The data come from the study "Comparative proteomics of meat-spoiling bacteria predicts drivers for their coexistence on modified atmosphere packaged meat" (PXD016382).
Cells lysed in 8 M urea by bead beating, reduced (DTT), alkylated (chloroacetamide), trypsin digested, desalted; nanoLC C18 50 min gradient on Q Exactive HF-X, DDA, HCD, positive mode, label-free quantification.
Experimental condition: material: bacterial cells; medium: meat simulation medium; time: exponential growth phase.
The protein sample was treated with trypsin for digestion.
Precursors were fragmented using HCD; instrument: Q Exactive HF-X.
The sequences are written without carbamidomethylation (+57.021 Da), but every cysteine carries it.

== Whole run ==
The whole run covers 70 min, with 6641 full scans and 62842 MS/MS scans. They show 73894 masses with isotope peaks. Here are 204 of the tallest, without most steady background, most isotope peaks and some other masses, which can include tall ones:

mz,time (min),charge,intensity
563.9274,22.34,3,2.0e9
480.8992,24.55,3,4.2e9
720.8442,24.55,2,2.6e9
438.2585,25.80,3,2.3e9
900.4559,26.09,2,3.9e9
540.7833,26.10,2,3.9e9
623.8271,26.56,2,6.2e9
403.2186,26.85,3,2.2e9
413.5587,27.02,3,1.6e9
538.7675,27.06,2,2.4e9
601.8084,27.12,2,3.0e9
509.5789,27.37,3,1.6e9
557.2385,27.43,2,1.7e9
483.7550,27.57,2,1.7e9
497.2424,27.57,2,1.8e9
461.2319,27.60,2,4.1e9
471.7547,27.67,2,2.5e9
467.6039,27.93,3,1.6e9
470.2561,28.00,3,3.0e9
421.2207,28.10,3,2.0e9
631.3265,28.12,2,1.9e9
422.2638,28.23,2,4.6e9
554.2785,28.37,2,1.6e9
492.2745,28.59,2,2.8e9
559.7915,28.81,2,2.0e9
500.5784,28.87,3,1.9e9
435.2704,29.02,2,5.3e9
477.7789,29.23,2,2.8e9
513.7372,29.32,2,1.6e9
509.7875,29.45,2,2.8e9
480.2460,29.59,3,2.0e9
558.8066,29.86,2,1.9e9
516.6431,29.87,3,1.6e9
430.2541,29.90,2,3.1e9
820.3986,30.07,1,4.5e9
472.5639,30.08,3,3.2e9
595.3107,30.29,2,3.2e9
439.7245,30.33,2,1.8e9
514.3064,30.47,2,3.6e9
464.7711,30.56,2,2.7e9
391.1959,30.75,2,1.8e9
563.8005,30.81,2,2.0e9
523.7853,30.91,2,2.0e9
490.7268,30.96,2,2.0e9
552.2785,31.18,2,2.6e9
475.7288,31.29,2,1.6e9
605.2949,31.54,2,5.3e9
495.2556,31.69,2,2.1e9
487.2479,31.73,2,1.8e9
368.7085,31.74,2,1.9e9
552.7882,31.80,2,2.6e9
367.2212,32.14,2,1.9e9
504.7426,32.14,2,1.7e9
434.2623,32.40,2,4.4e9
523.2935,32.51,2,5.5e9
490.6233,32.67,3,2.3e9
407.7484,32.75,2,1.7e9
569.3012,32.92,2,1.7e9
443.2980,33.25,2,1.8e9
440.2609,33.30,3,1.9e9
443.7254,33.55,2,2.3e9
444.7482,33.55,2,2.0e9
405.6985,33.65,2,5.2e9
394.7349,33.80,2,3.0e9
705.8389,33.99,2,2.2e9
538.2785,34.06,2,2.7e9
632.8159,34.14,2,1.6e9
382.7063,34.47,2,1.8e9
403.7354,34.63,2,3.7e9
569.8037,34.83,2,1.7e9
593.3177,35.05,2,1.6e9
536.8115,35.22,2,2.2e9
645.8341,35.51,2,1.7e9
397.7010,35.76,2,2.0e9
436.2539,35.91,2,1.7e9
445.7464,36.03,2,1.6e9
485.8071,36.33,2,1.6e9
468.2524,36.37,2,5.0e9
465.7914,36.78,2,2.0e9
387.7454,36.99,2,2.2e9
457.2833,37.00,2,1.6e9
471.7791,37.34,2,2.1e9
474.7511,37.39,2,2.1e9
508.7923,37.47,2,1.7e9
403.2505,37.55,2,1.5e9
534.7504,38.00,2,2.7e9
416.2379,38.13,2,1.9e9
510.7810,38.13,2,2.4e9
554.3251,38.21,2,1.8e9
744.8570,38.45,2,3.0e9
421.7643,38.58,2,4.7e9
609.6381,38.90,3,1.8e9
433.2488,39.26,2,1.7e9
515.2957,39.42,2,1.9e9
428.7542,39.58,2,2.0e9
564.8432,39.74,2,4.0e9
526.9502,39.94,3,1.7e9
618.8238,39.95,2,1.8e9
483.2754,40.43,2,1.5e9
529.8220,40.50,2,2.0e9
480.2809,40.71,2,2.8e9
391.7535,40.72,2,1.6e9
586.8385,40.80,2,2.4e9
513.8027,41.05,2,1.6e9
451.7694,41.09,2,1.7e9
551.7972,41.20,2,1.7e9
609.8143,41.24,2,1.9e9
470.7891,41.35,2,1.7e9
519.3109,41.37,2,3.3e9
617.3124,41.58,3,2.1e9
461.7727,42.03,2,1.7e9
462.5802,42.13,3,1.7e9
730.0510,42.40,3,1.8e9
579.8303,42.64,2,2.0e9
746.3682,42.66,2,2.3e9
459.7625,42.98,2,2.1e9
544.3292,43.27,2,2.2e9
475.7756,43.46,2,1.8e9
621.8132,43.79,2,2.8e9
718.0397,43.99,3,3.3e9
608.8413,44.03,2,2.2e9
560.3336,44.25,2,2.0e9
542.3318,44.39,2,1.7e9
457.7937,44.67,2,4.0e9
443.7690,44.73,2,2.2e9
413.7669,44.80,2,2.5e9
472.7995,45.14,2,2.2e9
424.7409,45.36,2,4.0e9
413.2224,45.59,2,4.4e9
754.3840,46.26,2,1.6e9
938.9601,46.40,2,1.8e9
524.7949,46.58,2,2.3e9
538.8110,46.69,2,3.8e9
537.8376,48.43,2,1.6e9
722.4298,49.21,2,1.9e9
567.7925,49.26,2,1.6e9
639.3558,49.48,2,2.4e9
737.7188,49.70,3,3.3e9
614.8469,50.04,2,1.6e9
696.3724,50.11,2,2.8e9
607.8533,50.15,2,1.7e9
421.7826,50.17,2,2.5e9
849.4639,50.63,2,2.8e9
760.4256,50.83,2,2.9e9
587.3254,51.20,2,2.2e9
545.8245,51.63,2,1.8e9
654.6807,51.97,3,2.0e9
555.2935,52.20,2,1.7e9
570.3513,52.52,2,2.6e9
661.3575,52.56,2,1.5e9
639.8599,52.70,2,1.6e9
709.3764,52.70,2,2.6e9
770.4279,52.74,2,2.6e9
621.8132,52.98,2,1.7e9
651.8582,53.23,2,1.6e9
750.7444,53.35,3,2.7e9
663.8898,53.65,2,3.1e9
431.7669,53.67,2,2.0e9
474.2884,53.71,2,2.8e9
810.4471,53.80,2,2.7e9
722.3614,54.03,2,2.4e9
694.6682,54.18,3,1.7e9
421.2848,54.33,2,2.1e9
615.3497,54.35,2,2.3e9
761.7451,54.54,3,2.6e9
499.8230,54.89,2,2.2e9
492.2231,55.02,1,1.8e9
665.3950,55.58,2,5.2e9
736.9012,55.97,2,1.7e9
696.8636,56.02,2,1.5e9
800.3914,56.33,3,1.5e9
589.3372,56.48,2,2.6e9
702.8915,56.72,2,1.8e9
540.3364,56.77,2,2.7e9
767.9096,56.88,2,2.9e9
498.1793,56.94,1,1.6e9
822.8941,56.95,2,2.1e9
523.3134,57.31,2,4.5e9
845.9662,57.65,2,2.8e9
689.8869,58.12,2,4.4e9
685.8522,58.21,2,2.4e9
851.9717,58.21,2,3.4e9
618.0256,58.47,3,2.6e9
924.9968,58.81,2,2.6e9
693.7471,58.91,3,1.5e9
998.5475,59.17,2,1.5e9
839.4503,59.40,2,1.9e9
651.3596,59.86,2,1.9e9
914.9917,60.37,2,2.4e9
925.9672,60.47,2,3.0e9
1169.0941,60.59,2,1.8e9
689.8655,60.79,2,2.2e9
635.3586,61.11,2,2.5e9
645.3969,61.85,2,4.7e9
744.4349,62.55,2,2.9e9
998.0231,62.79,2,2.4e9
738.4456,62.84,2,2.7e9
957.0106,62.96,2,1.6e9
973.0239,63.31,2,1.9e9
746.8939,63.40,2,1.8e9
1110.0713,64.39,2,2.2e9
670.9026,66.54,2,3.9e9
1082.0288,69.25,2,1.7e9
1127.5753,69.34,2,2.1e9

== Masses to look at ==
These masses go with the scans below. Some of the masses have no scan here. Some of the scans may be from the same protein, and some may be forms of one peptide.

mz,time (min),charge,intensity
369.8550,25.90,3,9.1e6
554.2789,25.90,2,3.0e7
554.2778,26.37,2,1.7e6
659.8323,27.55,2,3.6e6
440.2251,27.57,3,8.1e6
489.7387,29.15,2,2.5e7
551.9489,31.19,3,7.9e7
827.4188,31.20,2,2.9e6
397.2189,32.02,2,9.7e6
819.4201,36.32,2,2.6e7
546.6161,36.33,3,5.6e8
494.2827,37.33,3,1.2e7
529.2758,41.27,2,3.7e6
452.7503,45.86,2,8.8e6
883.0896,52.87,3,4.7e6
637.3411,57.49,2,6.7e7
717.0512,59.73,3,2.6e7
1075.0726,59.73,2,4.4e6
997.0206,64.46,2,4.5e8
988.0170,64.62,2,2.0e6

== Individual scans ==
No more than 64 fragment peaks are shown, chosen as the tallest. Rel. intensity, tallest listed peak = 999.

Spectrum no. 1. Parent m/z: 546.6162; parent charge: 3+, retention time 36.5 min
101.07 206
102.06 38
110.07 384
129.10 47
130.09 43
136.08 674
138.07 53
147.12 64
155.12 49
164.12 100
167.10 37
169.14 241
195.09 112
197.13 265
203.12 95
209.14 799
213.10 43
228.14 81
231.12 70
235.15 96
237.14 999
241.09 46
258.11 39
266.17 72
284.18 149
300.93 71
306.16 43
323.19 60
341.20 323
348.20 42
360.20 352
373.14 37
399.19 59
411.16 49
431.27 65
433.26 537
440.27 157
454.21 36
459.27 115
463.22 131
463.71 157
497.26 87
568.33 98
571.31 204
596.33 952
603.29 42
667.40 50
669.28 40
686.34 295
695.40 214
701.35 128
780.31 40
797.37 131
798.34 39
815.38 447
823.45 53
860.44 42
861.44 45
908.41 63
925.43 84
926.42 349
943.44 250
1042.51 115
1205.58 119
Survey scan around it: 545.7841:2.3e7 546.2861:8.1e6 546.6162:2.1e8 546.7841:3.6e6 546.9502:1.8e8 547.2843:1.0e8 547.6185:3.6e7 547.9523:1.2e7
Proposed peptides:
* HVPVYVQEDMVGHK (confidence 99%)
From: Small ribosomal subunit protein uS19 (rpsS, A0AAW9K890)
Peak annotations:
147.12 → y_1+
284.18 → y_2+
341.20 → y_3+
440.27 → y_4+
571.31 → y_5+
686.34 → y_6+
815.38 → y_7+
943.44 → y_8+
1042.51 → y_9+
1205.58 → y_10+
603.29 → y_10++
701.35 → y_12++
237.14 → b_2+
433.26 → b_4+
596.33 → b_5+
695.40 → b_6+
348.20 → b_6++
823.45 → b_7+
129.10 → y_1-H2O+
130.09 → y_1-NH3+
266.17 → y_2-H2O+
323.19 → y_3-H2O+
797.37 → y_7-H2O+
399.19 → y_7-H2O++
925.43 → y_8-H2O+
926.42 → y_8-NH3+
463.22 → y_8-H2O++
463.71 → y_8-NH3++
209.14 → a_2+
568.33 → a_5+
667.40 → a_6+
167.10 → internal GH-CO
169.14 → internal VP-CO
195.09 → internal GH
197.13 → internal VP
203.12 → internal MV-CO
228.14 → internal VQ
231.12 → internal MV
258.11 → internal QE
360.20 → internal PVY
373.14 → internal QED
459.27 → internal VPVY
101.07 → imm. Q
102.06 → imm. E
110.07 → imm. H
136.08 → imm. Y

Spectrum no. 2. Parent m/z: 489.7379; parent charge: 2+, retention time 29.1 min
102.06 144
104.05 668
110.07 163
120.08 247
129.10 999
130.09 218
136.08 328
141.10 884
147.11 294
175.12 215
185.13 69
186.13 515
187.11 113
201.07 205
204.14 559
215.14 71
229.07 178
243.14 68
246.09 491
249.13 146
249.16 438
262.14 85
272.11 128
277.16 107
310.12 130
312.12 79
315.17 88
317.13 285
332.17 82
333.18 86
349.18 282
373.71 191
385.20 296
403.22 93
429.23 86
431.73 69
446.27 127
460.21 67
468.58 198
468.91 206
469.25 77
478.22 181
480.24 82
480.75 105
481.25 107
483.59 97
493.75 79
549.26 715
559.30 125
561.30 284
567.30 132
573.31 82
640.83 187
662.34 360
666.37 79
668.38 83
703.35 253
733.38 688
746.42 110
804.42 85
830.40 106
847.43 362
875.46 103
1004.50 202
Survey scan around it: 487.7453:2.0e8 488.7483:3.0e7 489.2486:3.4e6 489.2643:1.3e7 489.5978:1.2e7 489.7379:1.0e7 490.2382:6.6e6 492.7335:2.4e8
Proposed peptides:
* MNALAESDK (confidence 99%)
From: Small ribosomal subunit protein uS19 (rpsS, A0AAW9K890)
Peak annotations:
147.11 → y_1+
262.14 → y_2+
349.18 → y_3+
478.22 → y_4+
549.26 → y_5+
662.34 → y_6+
733.38 → y_7+
847.43 → y_8+
246.09 → b_2+
317.13 → b_3+
129.10 → y_1-H2O+
130.09 → y_1-NH3+
460.21 → y_4-H2O+
830.40 → y_8-NH3+
229.07 → b_2-NH3+
102.06 → imm. E
104.05 → imm. M

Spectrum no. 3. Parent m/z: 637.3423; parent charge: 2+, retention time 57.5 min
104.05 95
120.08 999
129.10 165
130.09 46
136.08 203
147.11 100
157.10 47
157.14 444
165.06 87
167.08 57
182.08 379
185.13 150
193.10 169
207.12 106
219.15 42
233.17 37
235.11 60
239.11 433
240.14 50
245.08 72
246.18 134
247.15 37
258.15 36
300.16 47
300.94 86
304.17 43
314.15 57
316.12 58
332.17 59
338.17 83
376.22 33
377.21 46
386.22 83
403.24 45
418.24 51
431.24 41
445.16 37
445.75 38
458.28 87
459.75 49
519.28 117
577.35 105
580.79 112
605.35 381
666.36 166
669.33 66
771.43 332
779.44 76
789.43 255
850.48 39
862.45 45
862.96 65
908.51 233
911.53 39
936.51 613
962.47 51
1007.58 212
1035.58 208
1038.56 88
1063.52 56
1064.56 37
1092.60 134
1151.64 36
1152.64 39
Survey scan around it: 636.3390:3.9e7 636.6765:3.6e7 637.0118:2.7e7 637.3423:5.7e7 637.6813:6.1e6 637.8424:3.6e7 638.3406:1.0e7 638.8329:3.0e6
Proposed peptides:
* RSTIFPSFVGY (confidence 99%)
From: Small ribosomal subunit protein uS19 (rpsS, A0AAW9K890)
Peak annotations:
182.08 → y_1+
239.11 → y_2+
338.17 → y_3+
669.33 → y_6+
458.28 → b_4+
605.35 → b_5+
789.43 → b_7+
936.51 → b_8+
1035.58 → b_9+
1092.60 → b_10+
771.43 → b_7-H2O+
386.22 → b_7-H2O++
459.75 → b_8-H2O++
577.35 → a_5+
908.51 → a_8+
1007.58 → a_9+
129.10 → internal VG-CO
157.10 → internal VG
207.12 → internal SF-CO
219.15 → internal FV-CO
235.11 → internal SF
247.15 → internal FV
304.17 → internal FVG
314.15 → internal FPS-H2O
332.17 → internal FPS
431.24 → internal PSFV
120.08 → imm. F
136.08 → imm. Y

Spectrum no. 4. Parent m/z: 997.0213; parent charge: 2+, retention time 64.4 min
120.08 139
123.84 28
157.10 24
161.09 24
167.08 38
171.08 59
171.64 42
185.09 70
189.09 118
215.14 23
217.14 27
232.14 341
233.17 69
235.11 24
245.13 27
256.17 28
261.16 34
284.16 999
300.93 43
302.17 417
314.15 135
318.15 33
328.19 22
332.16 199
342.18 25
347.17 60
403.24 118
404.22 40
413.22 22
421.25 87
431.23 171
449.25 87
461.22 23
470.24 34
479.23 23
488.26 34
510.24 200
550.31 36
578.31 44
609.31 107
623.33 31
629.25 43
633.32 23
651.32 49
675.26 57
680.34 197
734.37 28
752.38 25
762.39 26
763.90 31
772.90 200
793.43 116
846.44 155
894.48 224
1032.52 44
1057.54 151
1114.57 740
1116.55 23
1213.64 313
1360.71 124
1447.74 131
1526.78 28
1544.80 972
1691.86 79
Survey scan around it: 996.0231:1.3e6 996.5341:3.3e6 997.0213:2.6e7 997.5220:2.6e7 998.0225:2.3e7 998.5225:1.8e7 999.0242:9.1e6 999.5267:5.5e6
Proposed peptides:
* STIFPSFVGYTIAVYDGR (confidence 99%)
From: Small ribosomal subunit protein uS19 (rpsS, A0AAW9K890)
Peak annotations:
232.14 → y_2+
347.17 → y_3+
510.24 → y_4+
609.31 → y_5+
680.34 → y_6+
793.43 → y_7+
894.48 → y_8+
1057.54 → y_9+
1114.57 → y_10+
1213.64 → y_11+
1360.71 → y_12+
1447.74 → y_13+
1544.80 → y_14+
772.90 → y_14++
1691.86 → y_15+
846.44 → y_15++
189.09 → b_2+
302.17 → b_3+
449.25 → b_4+
1526.78 → y_14-H2O+
763.90 → y_14-H2O++
171.08 → b_2-H2O+
284.16 → b_3-H2O+
431.23 → b_4-H2O+
762.39 → b_7-H2O+
161.09 → a_2+
421.25 → a_4+
157.10 → internal VG
167.08 → internal PS-H2O
185.09 → internal PS
215.14 → internal TI
217.14 → internal FP-CO
233.17 → internal IF-CO
235.11 → internal SF
245.13 → internal FP
261.16 → internal IF
314.15 → internal FPS-H2O
332.16 → internal FPS
479.23 → internal FPSF
488.26 → internal PSFVG
651.32 → internal PSFVGY
120.08 → imm. F

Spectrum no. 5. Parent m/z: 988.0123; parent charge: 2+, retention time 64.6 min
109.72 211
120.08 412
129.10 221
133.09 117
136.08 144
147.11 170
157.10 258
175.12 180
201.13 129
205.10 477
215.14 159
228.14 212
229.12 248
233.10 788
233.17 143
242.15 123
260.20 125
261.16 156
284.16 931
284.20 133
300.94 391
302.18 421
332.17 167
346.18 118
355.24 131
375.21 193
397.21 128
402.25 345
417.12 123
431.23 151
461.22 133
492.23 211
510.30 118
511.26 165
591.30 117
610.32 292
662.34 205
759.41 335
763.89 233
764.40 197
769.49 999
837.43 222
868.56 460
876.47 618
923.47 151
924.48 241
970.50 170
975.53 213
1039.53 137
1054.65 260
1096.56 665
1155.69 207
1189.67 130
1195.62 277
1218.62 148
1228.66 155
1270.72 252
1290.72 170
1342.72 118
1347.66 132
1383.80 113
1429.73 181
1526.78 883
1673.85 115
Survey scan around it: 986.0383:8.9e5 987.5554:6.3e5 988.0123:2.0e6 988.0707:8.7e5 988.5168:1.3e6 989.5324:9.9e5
Relative to scan 4, the neutral mass is about 18.02 Da lighter. The peaks in common include scan 4's b_3+. Moved by the same mass: that scan's y_4+ to 492.23, y_5+ to 591.30, y_6+ to 662.34, y_8+ to 876.47, y_9+ to 1039.53.
Proposed peptides:
* STIFPSFVGYTIAVYD(-18.01)GR (confidence 85%)
From: Small ribosomal subunit protein uS19 (rpsS, A0AAW9K890)
Peak annotations:
175.12 → y_1+
492.23 → y_4+
591.30 → y_5+
662.34 → y_6+
876.47 → y_8+
1039.53 → y_9+
1096.56 → y_10+
1195.62 → y_11+
1429.73 → y_13+
1526.78 → y_14+
763.89 → y_14++
1673.85 → y_15+
837.43 → y_15++
302.18 → b_3+
284.16 → b_3-H2O+
431.23 → b_4-H2O+
284.20 → internal IAV
332.17 → internal FPS
120.08 → imm. F
136.08 → imm. Y

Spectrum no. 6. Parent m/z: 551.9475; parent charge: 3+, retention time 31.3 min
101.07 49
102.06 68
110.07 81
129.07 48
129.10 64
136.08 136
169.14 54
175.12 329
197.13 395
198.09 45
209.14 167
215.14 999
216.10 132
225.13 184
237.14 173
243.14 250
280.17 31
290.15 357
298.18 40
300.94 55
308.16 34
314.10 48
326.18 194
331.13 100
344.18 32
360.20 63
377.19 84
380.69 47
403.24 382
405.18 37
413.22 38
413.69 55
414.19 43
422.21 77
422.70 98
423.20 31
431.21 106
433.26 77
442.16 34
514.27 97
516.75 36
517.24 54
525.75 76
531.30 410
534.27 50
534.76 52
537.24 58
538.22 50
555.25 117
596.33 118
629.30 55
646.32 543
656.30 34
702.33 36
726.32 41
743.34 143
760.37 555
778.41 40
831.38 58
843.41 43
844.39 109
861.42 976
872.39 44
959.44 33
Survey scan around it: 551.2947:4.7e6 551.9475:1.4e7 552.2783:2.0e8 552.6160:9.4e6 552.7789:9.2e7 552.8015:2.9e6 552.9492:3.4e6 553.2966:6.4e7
Compared with scan 1, the neutral mass is about 15.99 Da heavier. Shared peaks include scan 1's b_2+, b_4+ and b_5+. Moved by the same mass: that scan's y_6+ to 702.33, y_7+ to 831.38, y_8+ to 959.44.
Proposed peptides:
* HVPVYVQEDM(+15.99)VGHK (confidence 90%)
From: Small ribosomal subunit protein uS19 (rpsS, A0AAW9K890)
Peak annotations:
702.33 → y_6+
831.38 → y_7+
959.44 → y_8+
237.14 → b_2+
433.26 → b_4+
596.33 → b_5+
534.27 → b_9++
129.10 → y_1-H2O+
525.75 → b_9-NH3++
209.14 → a_2+
101.07 → imm. Q
102.06 → imm. E
110.07 → imm. H
136.08 → imm. Y

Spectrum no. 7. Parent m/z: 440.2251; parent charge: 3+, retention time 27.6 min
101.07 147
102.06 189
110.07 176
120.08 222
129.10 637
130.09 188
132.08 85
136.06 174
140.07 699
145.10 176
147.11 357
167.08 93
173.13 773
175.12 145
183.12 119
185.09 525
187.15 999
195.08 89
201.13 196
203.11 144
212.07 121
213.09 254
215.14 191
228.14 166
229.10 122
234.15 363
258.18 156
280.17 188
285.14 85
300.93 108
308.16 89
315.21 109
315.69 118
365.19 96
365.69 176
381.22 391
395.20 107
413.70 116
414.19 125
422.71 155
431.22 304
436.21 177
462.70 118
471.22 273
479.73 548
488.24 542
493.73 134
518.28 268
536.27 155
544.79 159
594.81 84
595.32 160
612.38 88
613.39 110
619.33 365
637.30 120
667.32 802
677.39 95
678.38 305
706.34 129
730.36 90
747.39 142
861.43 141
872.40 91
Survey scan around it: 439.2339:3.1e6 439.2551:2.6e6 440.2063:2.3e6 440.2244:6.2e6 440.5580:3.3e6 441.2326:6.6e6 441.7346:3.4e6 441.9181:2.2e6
Proposed peptides:
* ETLNNQTHFSK (confidence 99%)
From: Hemolysin III family protein (RAK27_17800, A0AAW9KEE7)
Peak annotations:
147.11 → y_1+
234.15 → y_2+
381.22 → y_3+
518.28 → y_4+
619.33 → y_5+
747.39 → y_6+
861.43 → y_7+
431.22 → y_7++
488.24 → y_8++
544.79 → y_9++
129.10 → y_1-H2O+
130.09 → y_1-NH3+
730.36 → y_6-NH3+
365.19 → y_6-H2O++
365.69 → y_6-NH3++
422.71 → y_7-NH3++
479.73 → y_8-NH3++
536.27 → y_9-NH3++
213.09 → b_2-H2O+
102.06 → a_1+
203.11 → a_2+
101.07 → imm. Q
110.07 → imm. H
120.08 → imm. F

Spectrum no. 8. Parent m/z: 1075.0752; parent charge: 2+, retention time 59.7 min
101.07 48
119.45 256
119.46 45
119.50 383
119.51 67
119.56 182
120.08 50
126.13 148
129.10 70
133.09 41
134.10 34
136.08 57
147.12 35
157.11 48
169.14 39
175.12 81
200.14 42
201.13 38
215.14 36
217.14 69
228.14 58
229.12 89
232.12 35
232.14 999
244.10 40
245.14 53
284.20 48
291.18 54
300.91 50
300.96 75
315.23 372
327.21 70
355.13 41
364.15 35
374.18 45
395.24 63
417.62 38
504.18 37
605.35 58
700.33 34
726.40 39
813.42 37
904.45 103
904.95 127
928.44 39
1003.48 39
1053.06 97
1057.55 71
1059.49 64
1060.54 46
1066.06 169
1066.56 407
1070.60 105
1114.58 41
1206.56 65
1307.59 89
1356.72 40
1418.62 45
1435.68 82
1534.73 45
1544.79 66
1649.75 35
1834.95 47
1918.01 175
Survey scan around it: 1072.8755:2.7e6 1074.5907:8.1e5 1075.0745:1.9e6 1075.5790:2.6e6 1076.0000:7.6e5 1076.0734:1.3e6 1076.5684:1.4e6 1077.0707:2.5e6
Against scan 4, the neutral mass is about 156.11 Da heavier. Shared peaks include scan 4's y_2+, y_9+, y_10+ and y_14+. Shifted by that mass: scan 4's b_4+ to 605.35 (b_5+ here).
Proposed peptides:
* RSTIFPSFVGYTIAVYDGR (confidence 90%)
From: Small ribosomal subunit protein uS19 (rpsS, A0AAW9K890)
Peak annotations:
175.12 → y_1+
232.14 → y_2+
1057.55 → y_9+
1114.58 → y_10+
1544.79 → y_14+
605.35 → b_5+
1356.72 → b_12+
1918.01 → b_17+
157.11 → y_1-H2O+
726.40 → b_13-H2O++
1066.06 → p-H2O++
1066.56 → p-NH3++
284.20 → internal IAV
120.08 → imm. F
136.08 → imm. Y

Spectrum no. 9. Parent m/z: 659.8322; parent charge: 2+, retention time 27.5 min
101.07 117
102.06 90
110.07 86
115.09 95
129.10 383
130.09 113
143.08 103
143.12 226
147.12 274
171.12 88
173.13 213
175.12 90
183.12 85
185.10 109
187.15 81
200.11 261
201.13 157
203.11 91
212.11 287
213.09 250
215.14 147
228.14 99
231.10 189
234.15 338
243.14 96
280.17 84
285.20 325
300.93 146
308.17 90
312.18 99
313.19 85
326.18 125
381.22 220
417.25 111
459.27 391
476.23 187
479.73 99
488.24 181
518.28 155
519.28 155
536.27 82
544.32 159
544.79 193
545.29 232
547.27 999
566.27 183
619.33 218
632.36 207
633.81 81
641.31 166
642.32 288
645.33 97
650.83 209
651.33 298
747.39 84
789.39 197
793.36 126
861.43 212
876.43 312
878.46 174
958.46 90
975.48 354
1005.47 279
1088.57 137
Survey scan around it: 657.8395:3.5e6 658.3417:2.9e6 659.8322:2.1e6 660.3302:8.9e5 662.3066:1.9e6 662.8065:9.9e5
Same neutral mass as scan 7, at another charge and at about the same time. Shared peaks include that scan's y_2+, y_3+, y_4+, y_5+, y_6+, y_7+, y_8++ and y_9++.
Proposed peptides:
* ETLNNQTHFSK (confidence 99%)
From: Hemolysin III family protein (RAK27_17800, A0AAW9KEE7)
Peak annotations:
147.12 → y_1+
234.15 → y_2+
381.22 → y_3+
518.28 → y_4+
619.33 → y_5+
747.39 → y_6+
861.43 → y_7+
975.48 → y_8+
488.24 → y_8++
1088.57 → y_9+
544.79 → y_9++
231.10 → b_2+
129.10 → y_1-H2O+
130.09 → y_1-NH3+
958.46 → y_8-NH3+
479.73 → y_8-NH3++
536.27 → y_9-NH3++
213.09 → b_2-H2O+
326.18 → b_3-H2O+
102.06 → a_1+
203.11 → a_2+
650.83 → p-H2O++
651.33 → p-NH3++
101.07 → imm. Q
110.07 → imm. H
545.29 → y_9++ 13C

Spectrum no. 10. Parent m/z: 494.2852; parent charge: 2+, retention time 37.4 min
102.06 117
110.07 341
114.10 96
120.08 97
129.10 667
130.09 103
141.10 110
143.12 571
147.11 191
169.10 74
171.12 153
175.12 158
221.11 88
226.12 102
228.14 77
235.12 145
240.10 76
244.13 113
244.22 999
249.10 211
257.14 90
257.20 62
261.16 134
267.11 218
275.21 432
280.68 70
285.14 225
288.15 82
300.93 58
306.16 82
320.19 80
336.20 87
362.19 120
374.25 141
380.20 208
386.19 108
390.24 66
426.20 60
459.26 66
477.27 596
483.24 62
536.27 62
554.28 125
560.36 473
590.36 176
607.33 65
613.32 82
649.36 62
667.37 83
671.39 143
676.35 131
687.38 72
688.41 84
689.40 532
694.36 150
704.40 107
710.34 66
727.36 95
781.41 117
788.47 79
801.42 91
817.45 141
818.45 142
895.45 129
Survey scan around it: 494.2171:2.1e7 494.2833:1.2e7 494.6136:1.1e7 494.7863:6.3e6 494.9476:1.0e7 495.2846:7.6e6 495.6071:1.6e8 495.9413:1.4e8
Proposed peptides:
* GIEQSVLNK (confidence 90%)
From: Uncharacterized protein (RAK27_02155, A0AAW9JLP6)
Peak annotations:
147.11 → y_1+
261.16 → y_2+
374.25 → y_3+
688.41 → y_6+
817.45 → y_7+
171.12 → b_2+
129.10 → y_1-H2O+
130.09 → y_1-NH3+
244.13 → y_2-NH3+
143.12 → a_2+
102.06 → imm. E
818.45 → y_7+ 13C
Likely also present: EHIINSVEGSLKR [z=3] - y_1+ 175.12, b_2+ 267.11, b_3+ 380.20, y_5+ 560.36, b_5+ 607.33, y_6+ 689.40, b_6+ 694.36, y_7+ 788.47

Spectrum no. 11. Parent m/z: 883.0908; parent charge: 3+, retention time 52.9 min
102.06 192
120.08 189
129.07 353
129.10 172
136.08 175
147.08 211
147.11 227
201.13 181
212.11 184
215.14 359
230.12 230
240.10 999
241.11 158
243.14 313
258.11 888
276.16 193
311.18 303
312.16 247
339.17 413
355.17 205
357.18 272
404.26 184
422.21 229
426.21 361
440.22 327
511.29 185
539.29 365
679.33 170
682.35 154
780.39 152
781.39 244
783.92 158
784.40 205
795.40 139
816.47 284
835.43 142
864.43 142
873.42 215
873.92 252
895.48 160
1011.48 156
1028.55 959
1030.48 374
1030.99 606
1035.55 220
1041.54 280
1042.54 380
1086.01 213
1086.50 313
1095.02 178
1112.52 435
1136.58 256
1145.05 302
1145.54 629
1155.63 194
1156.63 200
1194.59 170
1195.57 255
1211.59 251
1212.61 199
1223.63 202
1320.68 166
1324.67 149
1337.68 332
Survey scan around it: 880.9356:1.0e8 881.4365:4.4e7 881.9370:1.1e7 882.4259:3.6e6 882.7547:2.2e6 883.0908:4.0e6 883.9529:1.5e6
Proposed peptides:
* EQVTQSEEFNELVTSEFDEKKE with an M+2 precursor (confidence 85%)
From: Uncharacterized protein (RAK27_02155, A0AAW9JLP6)
Peak annotations:
276.16 → y_2+
404.26 → y_3+
795.40 → y_6+
1011.48 → y_8+
1112.52 → y_9+
1211.59 → y_10+
1324.67 → y_11+
1030.48 → y_17++
1145.05 → y_19++
1194.59 → y_20++
258.11 → b_2+
357.18 → b_3+
1086.01 → y_18-NH3++
240.10 → b_2-H2O+
339.17 → b_3-H2O+
440.22 → b_4-H2O+
102.06 → a_1+
230.12 → a_2+
120.08 → imm. F
1030.99 → y_17++ 13C

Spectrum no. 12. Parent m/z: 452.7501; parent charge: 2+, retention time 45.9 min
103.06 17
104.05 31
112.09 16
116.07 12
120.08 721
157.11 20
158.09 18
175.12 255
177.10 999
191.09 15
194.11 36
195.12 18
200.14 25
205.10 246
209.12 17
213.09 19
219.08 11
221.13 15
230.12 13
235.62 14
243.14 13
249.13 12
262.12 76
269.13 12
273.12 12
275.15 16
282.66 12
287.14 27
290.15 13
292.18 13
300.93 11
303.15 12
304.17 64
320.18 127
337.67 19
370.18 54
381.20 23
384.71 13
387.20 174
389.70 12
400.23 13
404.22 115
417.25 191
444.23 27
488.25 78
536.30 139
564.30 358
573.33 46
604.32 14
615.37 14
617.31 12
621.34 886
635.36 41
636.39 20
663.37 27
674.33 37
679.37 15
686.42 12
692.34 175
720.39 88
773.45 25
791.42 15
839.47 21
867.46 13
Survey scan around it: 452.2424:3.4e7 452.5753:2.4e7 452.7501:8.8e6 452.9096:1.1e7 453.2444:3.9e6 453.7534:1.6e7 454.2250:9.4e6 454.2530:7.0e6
Proposed peptides: unknown

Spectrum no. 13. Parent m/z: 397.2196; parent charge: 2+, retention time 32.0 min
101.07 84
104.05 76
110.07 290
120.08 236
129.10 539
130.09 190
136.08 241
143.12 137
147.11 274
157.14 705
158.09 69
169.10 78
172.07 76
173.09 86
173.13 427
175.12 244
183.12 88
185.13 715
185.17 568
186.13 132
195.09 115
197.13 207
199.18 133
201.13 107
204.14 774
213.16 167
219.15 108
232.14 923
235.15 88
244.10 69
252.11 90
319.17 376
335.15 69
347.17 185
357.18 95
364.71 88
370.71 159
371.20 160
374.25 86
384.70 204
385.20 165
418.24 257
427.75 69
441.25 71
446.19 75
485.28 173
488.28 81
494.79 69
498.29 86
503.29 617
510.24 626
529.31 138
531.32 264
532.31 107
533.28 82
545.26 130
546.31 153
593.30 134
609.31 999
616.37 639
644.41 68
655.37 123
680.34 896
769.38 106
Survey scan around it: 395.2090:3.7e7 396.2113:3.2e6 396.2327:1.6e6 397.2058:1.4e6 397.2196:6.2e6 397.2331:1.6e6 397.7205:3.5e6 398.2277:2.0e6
Relative to scan 4, this peptide measures about 1199.60 Da lighter. The peaks in common include that scan's y_2+, y_3+, y_4+, y_5+ and y_6+.
Proposed peptides:
* IAVYDGR (confidence 99%)
From: Small ribosomal subunit protein uS19 (rpsS, A0AAW9K890)
Peak annotations:
175.12 → y_1+
232.14 → y_2+
347.17 → y_3+
510.24 → y_4+
609.31 → y_5+
680.34 → y_6+
185.13 → b_2+
158.09 → y_1-NH3+
157.14 → a_2+
136.08 → imm. Y

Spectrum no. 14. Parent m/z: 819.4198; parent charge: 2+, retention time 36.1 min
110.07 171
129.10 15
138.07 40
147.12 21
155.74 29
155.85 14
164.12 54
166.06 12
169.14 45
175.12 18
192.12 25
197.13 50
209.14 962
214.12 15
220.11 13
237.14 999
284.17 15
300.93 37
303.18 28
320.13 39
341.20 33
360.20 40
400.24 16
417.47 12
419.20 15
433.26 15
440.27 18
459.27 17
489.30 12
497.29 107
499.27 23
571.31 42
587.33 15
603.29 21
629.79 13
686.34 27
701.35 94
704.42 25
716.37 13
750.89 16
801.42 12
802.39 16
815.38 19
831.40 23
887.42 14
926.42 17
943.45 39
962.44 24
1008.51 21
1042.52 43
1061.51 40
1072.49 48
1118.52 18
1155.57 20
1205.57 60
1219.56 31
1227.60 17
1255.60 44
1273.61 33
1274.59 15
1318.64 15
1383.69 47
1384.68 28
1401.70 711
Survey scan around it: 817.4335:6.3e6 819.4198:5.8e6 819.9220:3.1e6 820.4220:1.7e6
The same neutral mass as scan 1, at another charge and at about the same time. The peaks in common include scan 1's y_5+, y_6+, y_7+, y_8+, y_9+, y_10+, y_10++ and y_12++.
Proposed peptides:
* HVPVYVQEDMVGHK (confidence 99%)
From: Small ribosomal subunit protein uS19 (rpsS, A0AAW9K890)
Peak annotations:
147.12 → y_1+
284.17 → y_2+
341.20 → y_3+
440.27 → y_4+
571.31 → y_5+
686.34 → y_6+
815.38 → y_7+
943.45 → y_8+
1042.52 → y_9+
1205.57 → y_10+
603.29 → y_10++
1401.70 → y_12+
701.35 → y_12++
750.89 → y_13++
237.14 → b_2+
433.26 → b_4+
129.10 → y_1-H2O+
926.42 → y_8-NH3+
1383.69 → y_12-H2O+
1384.68 → y_12-NH3+
209.14 → a_2+
169.14 → internal VP-CO
197.13 → internal VP
360.20 → internal PVY
459.27 → internal VPVY
587.33 → internal PVYVQ
716.37 → internal PVYVQE
110.07 → imm. H

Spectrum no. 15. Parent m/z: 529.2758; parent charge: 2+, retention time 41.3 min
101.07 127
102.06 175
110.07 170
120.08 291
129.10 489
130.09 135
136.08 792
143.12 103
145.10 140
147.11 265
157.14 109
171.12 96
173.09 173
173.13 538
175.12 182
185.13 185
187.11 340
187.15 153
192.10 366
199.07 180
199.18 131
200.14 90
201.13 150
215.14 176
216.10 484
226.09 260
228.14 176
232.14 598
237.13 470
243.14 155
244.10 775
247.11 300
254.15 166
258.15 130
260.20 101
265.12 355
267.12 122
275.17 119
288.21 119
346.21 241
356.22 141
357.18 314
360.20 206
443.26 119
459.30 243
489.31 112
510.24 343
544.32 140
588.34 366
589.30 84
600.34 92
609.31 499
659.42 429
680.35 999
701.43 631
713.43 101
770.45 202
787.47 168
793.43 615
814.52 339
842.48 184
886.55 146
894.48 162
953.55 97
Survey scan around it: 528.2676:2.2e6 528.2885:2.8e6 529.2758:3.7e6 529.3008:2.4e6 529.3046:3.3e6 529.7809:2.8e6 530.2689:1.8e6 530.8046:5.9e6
Against scan 13, the neutral mass is about 264.11 Da heavier. The peaks in common include scan 13's y_1+, y_2+, y_4+, y_5+ and y_6+.
Proposed peptides:
* YTIAVYDGR (confidence 99%)
From: Small ribosomal subunit protein uS19 (rpsS, A0AAW9K890)
Peak annotations:
175.12 → y_1+
232.14 → y_2+
510.24 → y_4+
609.31 → y_5+
680.35 → y_6+
793.43 → y_7+
894.48 → y_8+
265.12 → b_2+
247.11 → b_2-H2O+
360.20 → b_3-H2O+
237.13 → a_2+
136.08 → imm. Y

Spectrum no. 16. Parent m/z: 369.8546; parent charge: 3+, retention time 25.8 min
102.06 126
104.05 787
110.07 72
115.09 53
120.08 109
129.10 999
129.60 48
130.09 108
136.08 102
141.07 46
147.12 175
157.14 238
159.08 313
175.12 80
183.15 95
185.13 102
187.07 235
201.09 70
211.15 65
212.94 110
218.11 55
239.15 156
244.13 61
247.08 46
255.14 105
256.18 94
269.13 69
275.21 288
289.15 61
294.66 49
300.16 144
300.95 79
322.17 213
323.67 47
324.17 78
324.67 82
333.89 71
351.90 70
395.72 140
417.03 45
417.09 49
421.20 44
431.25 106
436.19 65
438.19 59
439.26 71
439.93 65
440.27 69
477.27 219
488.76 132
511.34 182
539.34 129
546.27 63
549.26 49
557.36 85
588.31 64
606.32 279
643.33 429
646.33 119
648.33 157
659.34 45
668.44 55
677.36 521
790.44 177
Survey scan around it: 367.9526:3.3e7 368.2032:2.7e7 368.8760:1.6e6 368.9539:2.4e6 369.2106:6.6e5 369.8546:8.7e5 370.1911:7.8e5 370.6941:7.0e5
Proposed peptides:
* MN(+0.98)ALAESDKK (confidence 99%)
From: Small ribosomal subunit protein uS19 (rpsS, A0AAW9K890)
Peak annotations:
147.12 → y_1+
275.21 → y_2+
477.27 → y_4+
606.32 → y_5+
677.36 → y_6+
790.44 → y_7+
395.72 → y_7++
431.25 → y_8++
488.76 → y_9++
247.08 → b_2+
129.10 → y_1-H2O+
130.09 → y_1-NH3+
129.60 → y_2-NH3++
588.31 → y_5-H2O+
294.66 → y_5-H2O++
659.34 → y_6-H2O+
300.16 → internal N(+0.98)AL
102.06 → imm. E
104.05 → imm. M

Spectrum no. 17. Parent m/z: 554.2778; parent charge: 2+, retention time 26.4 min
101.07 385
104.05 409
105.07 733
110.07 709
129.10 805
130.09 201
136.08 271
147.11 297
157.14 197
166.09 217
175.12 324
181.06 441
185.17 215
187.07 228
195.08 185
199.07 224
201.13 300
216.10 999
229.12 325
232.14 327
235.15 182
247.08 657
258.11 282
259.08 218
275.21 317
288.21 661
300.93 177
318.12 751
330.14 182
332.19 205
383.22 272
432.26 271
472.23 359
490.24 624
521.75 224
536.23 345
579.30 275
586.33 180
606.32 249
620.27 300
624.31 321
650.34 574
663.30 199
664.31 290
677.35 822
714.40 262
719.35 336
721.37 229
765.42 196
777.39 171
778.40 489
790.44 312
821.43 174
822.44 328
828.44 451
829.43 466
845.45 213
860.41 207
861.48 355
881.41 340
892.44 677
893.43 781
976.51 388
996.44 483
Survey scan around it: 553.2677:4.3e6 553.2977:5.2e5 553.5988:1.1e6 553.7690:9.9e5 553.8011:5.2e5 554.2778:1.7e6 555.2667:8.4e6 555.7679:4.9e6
Same neutral mass as scan 16, at another charge. Recurring here: that scan's b_2+, y_1+, y_2+, y_5+, y_6+ and y_7+.
Proposed peptides:
* MN(+0.98)ALAESDKK (confidence 99%)
From: Small ribosomal subunit protein uS19 (rpsS, A0AAW9K890)
Peak annotations:
147.11 → y_1+
275.21 → y_2+
606.32 → y_5+
677.35 → y_6+
790.44 → y_7+
861.48 → y_8+
976.51 → y_9+
247.08 → b_2+
318.12 → b_3+
129.10 → y_1-H2O+
130.09 → y_1-NH3+
104.05 → imm. M

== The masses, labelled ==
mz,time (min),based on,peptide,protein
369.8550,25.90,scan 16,MN(+0.98)ALAESDKK,rpsS
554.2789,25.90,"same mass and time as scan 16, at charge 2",MN(+0.98)ALAESDKK,rpsS
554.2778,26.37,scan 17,MN(+0.98)ALAESDKK,rpsS
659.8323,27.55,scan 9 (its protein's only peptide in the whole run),ETLNNQTHFSK,Hemolysin III family protein (A0AAW9KEE7) (rests on one peptide)
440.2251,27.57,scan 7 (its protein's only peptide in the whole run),ETLNNQTHFSK,Hemolysin III family protein (A0AAW9KEE7) (rests on one peptide)
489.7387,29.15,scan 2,MNALAESDK,rpsS
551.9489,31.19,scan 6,HVPVYVQEDM(+15.99)VGHK,rpsS
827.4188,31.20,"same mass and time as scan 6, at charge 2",HVPVYVQEDM(+15.99)VGHK,rpsS
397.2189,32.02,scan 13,IAVYDGR,rpsS
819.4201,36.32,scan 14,HVPVYVQEDMVGHK,rpsS
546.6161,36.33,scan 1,HVPVYVQEDMVGHK,rpsS
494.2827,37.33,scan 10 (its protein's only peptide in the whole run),GIEQSVLNK,Uncharacterized protein (A0AAW9JLP6) (rests on one peptide)
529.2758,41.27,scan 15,YTIAVYDGR,rpsS
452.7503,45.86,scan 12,unknown,-
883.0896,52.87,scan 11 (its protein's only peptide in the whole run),EQVTQSEEFNELVTSEFDEKKE with an M+2 precursor,Uncharacterized protein (A0AAW9JLP6) (rests on one peptide)
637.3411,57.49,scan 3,RSTIFPSFVGY,rpsS
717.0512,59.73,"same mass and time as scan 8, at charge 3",RSTIFPSFVGYTIAVYDGR,rpsS
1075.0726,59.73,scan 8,RSTIFPSFVGYTIAVYDGR,rpsS
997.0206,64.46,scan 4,STIFPSFVGYTIAVYDGR,rpsS
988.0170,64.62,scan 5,STIFPSFVGYTIAVYD(-18.01)GR,rpsS

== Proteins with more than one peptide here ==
- Scans 1, 2, 3, 4, 5, 6, 8, 13, 14, 15, 16 and 17: 8 peptides of Small ribosomal subunit protein uS19 (rpsS, A0AAW9K890). These scans cover residues 19-28, 37-55 and 57-70 of its 92 residues.
- Scans 10 and 11: 2 peptides of Uncharacterized protein (RAK27_02155, A0AAW9JLP6). These scans cover residues 42-50 and 97-118 of its 118 residues.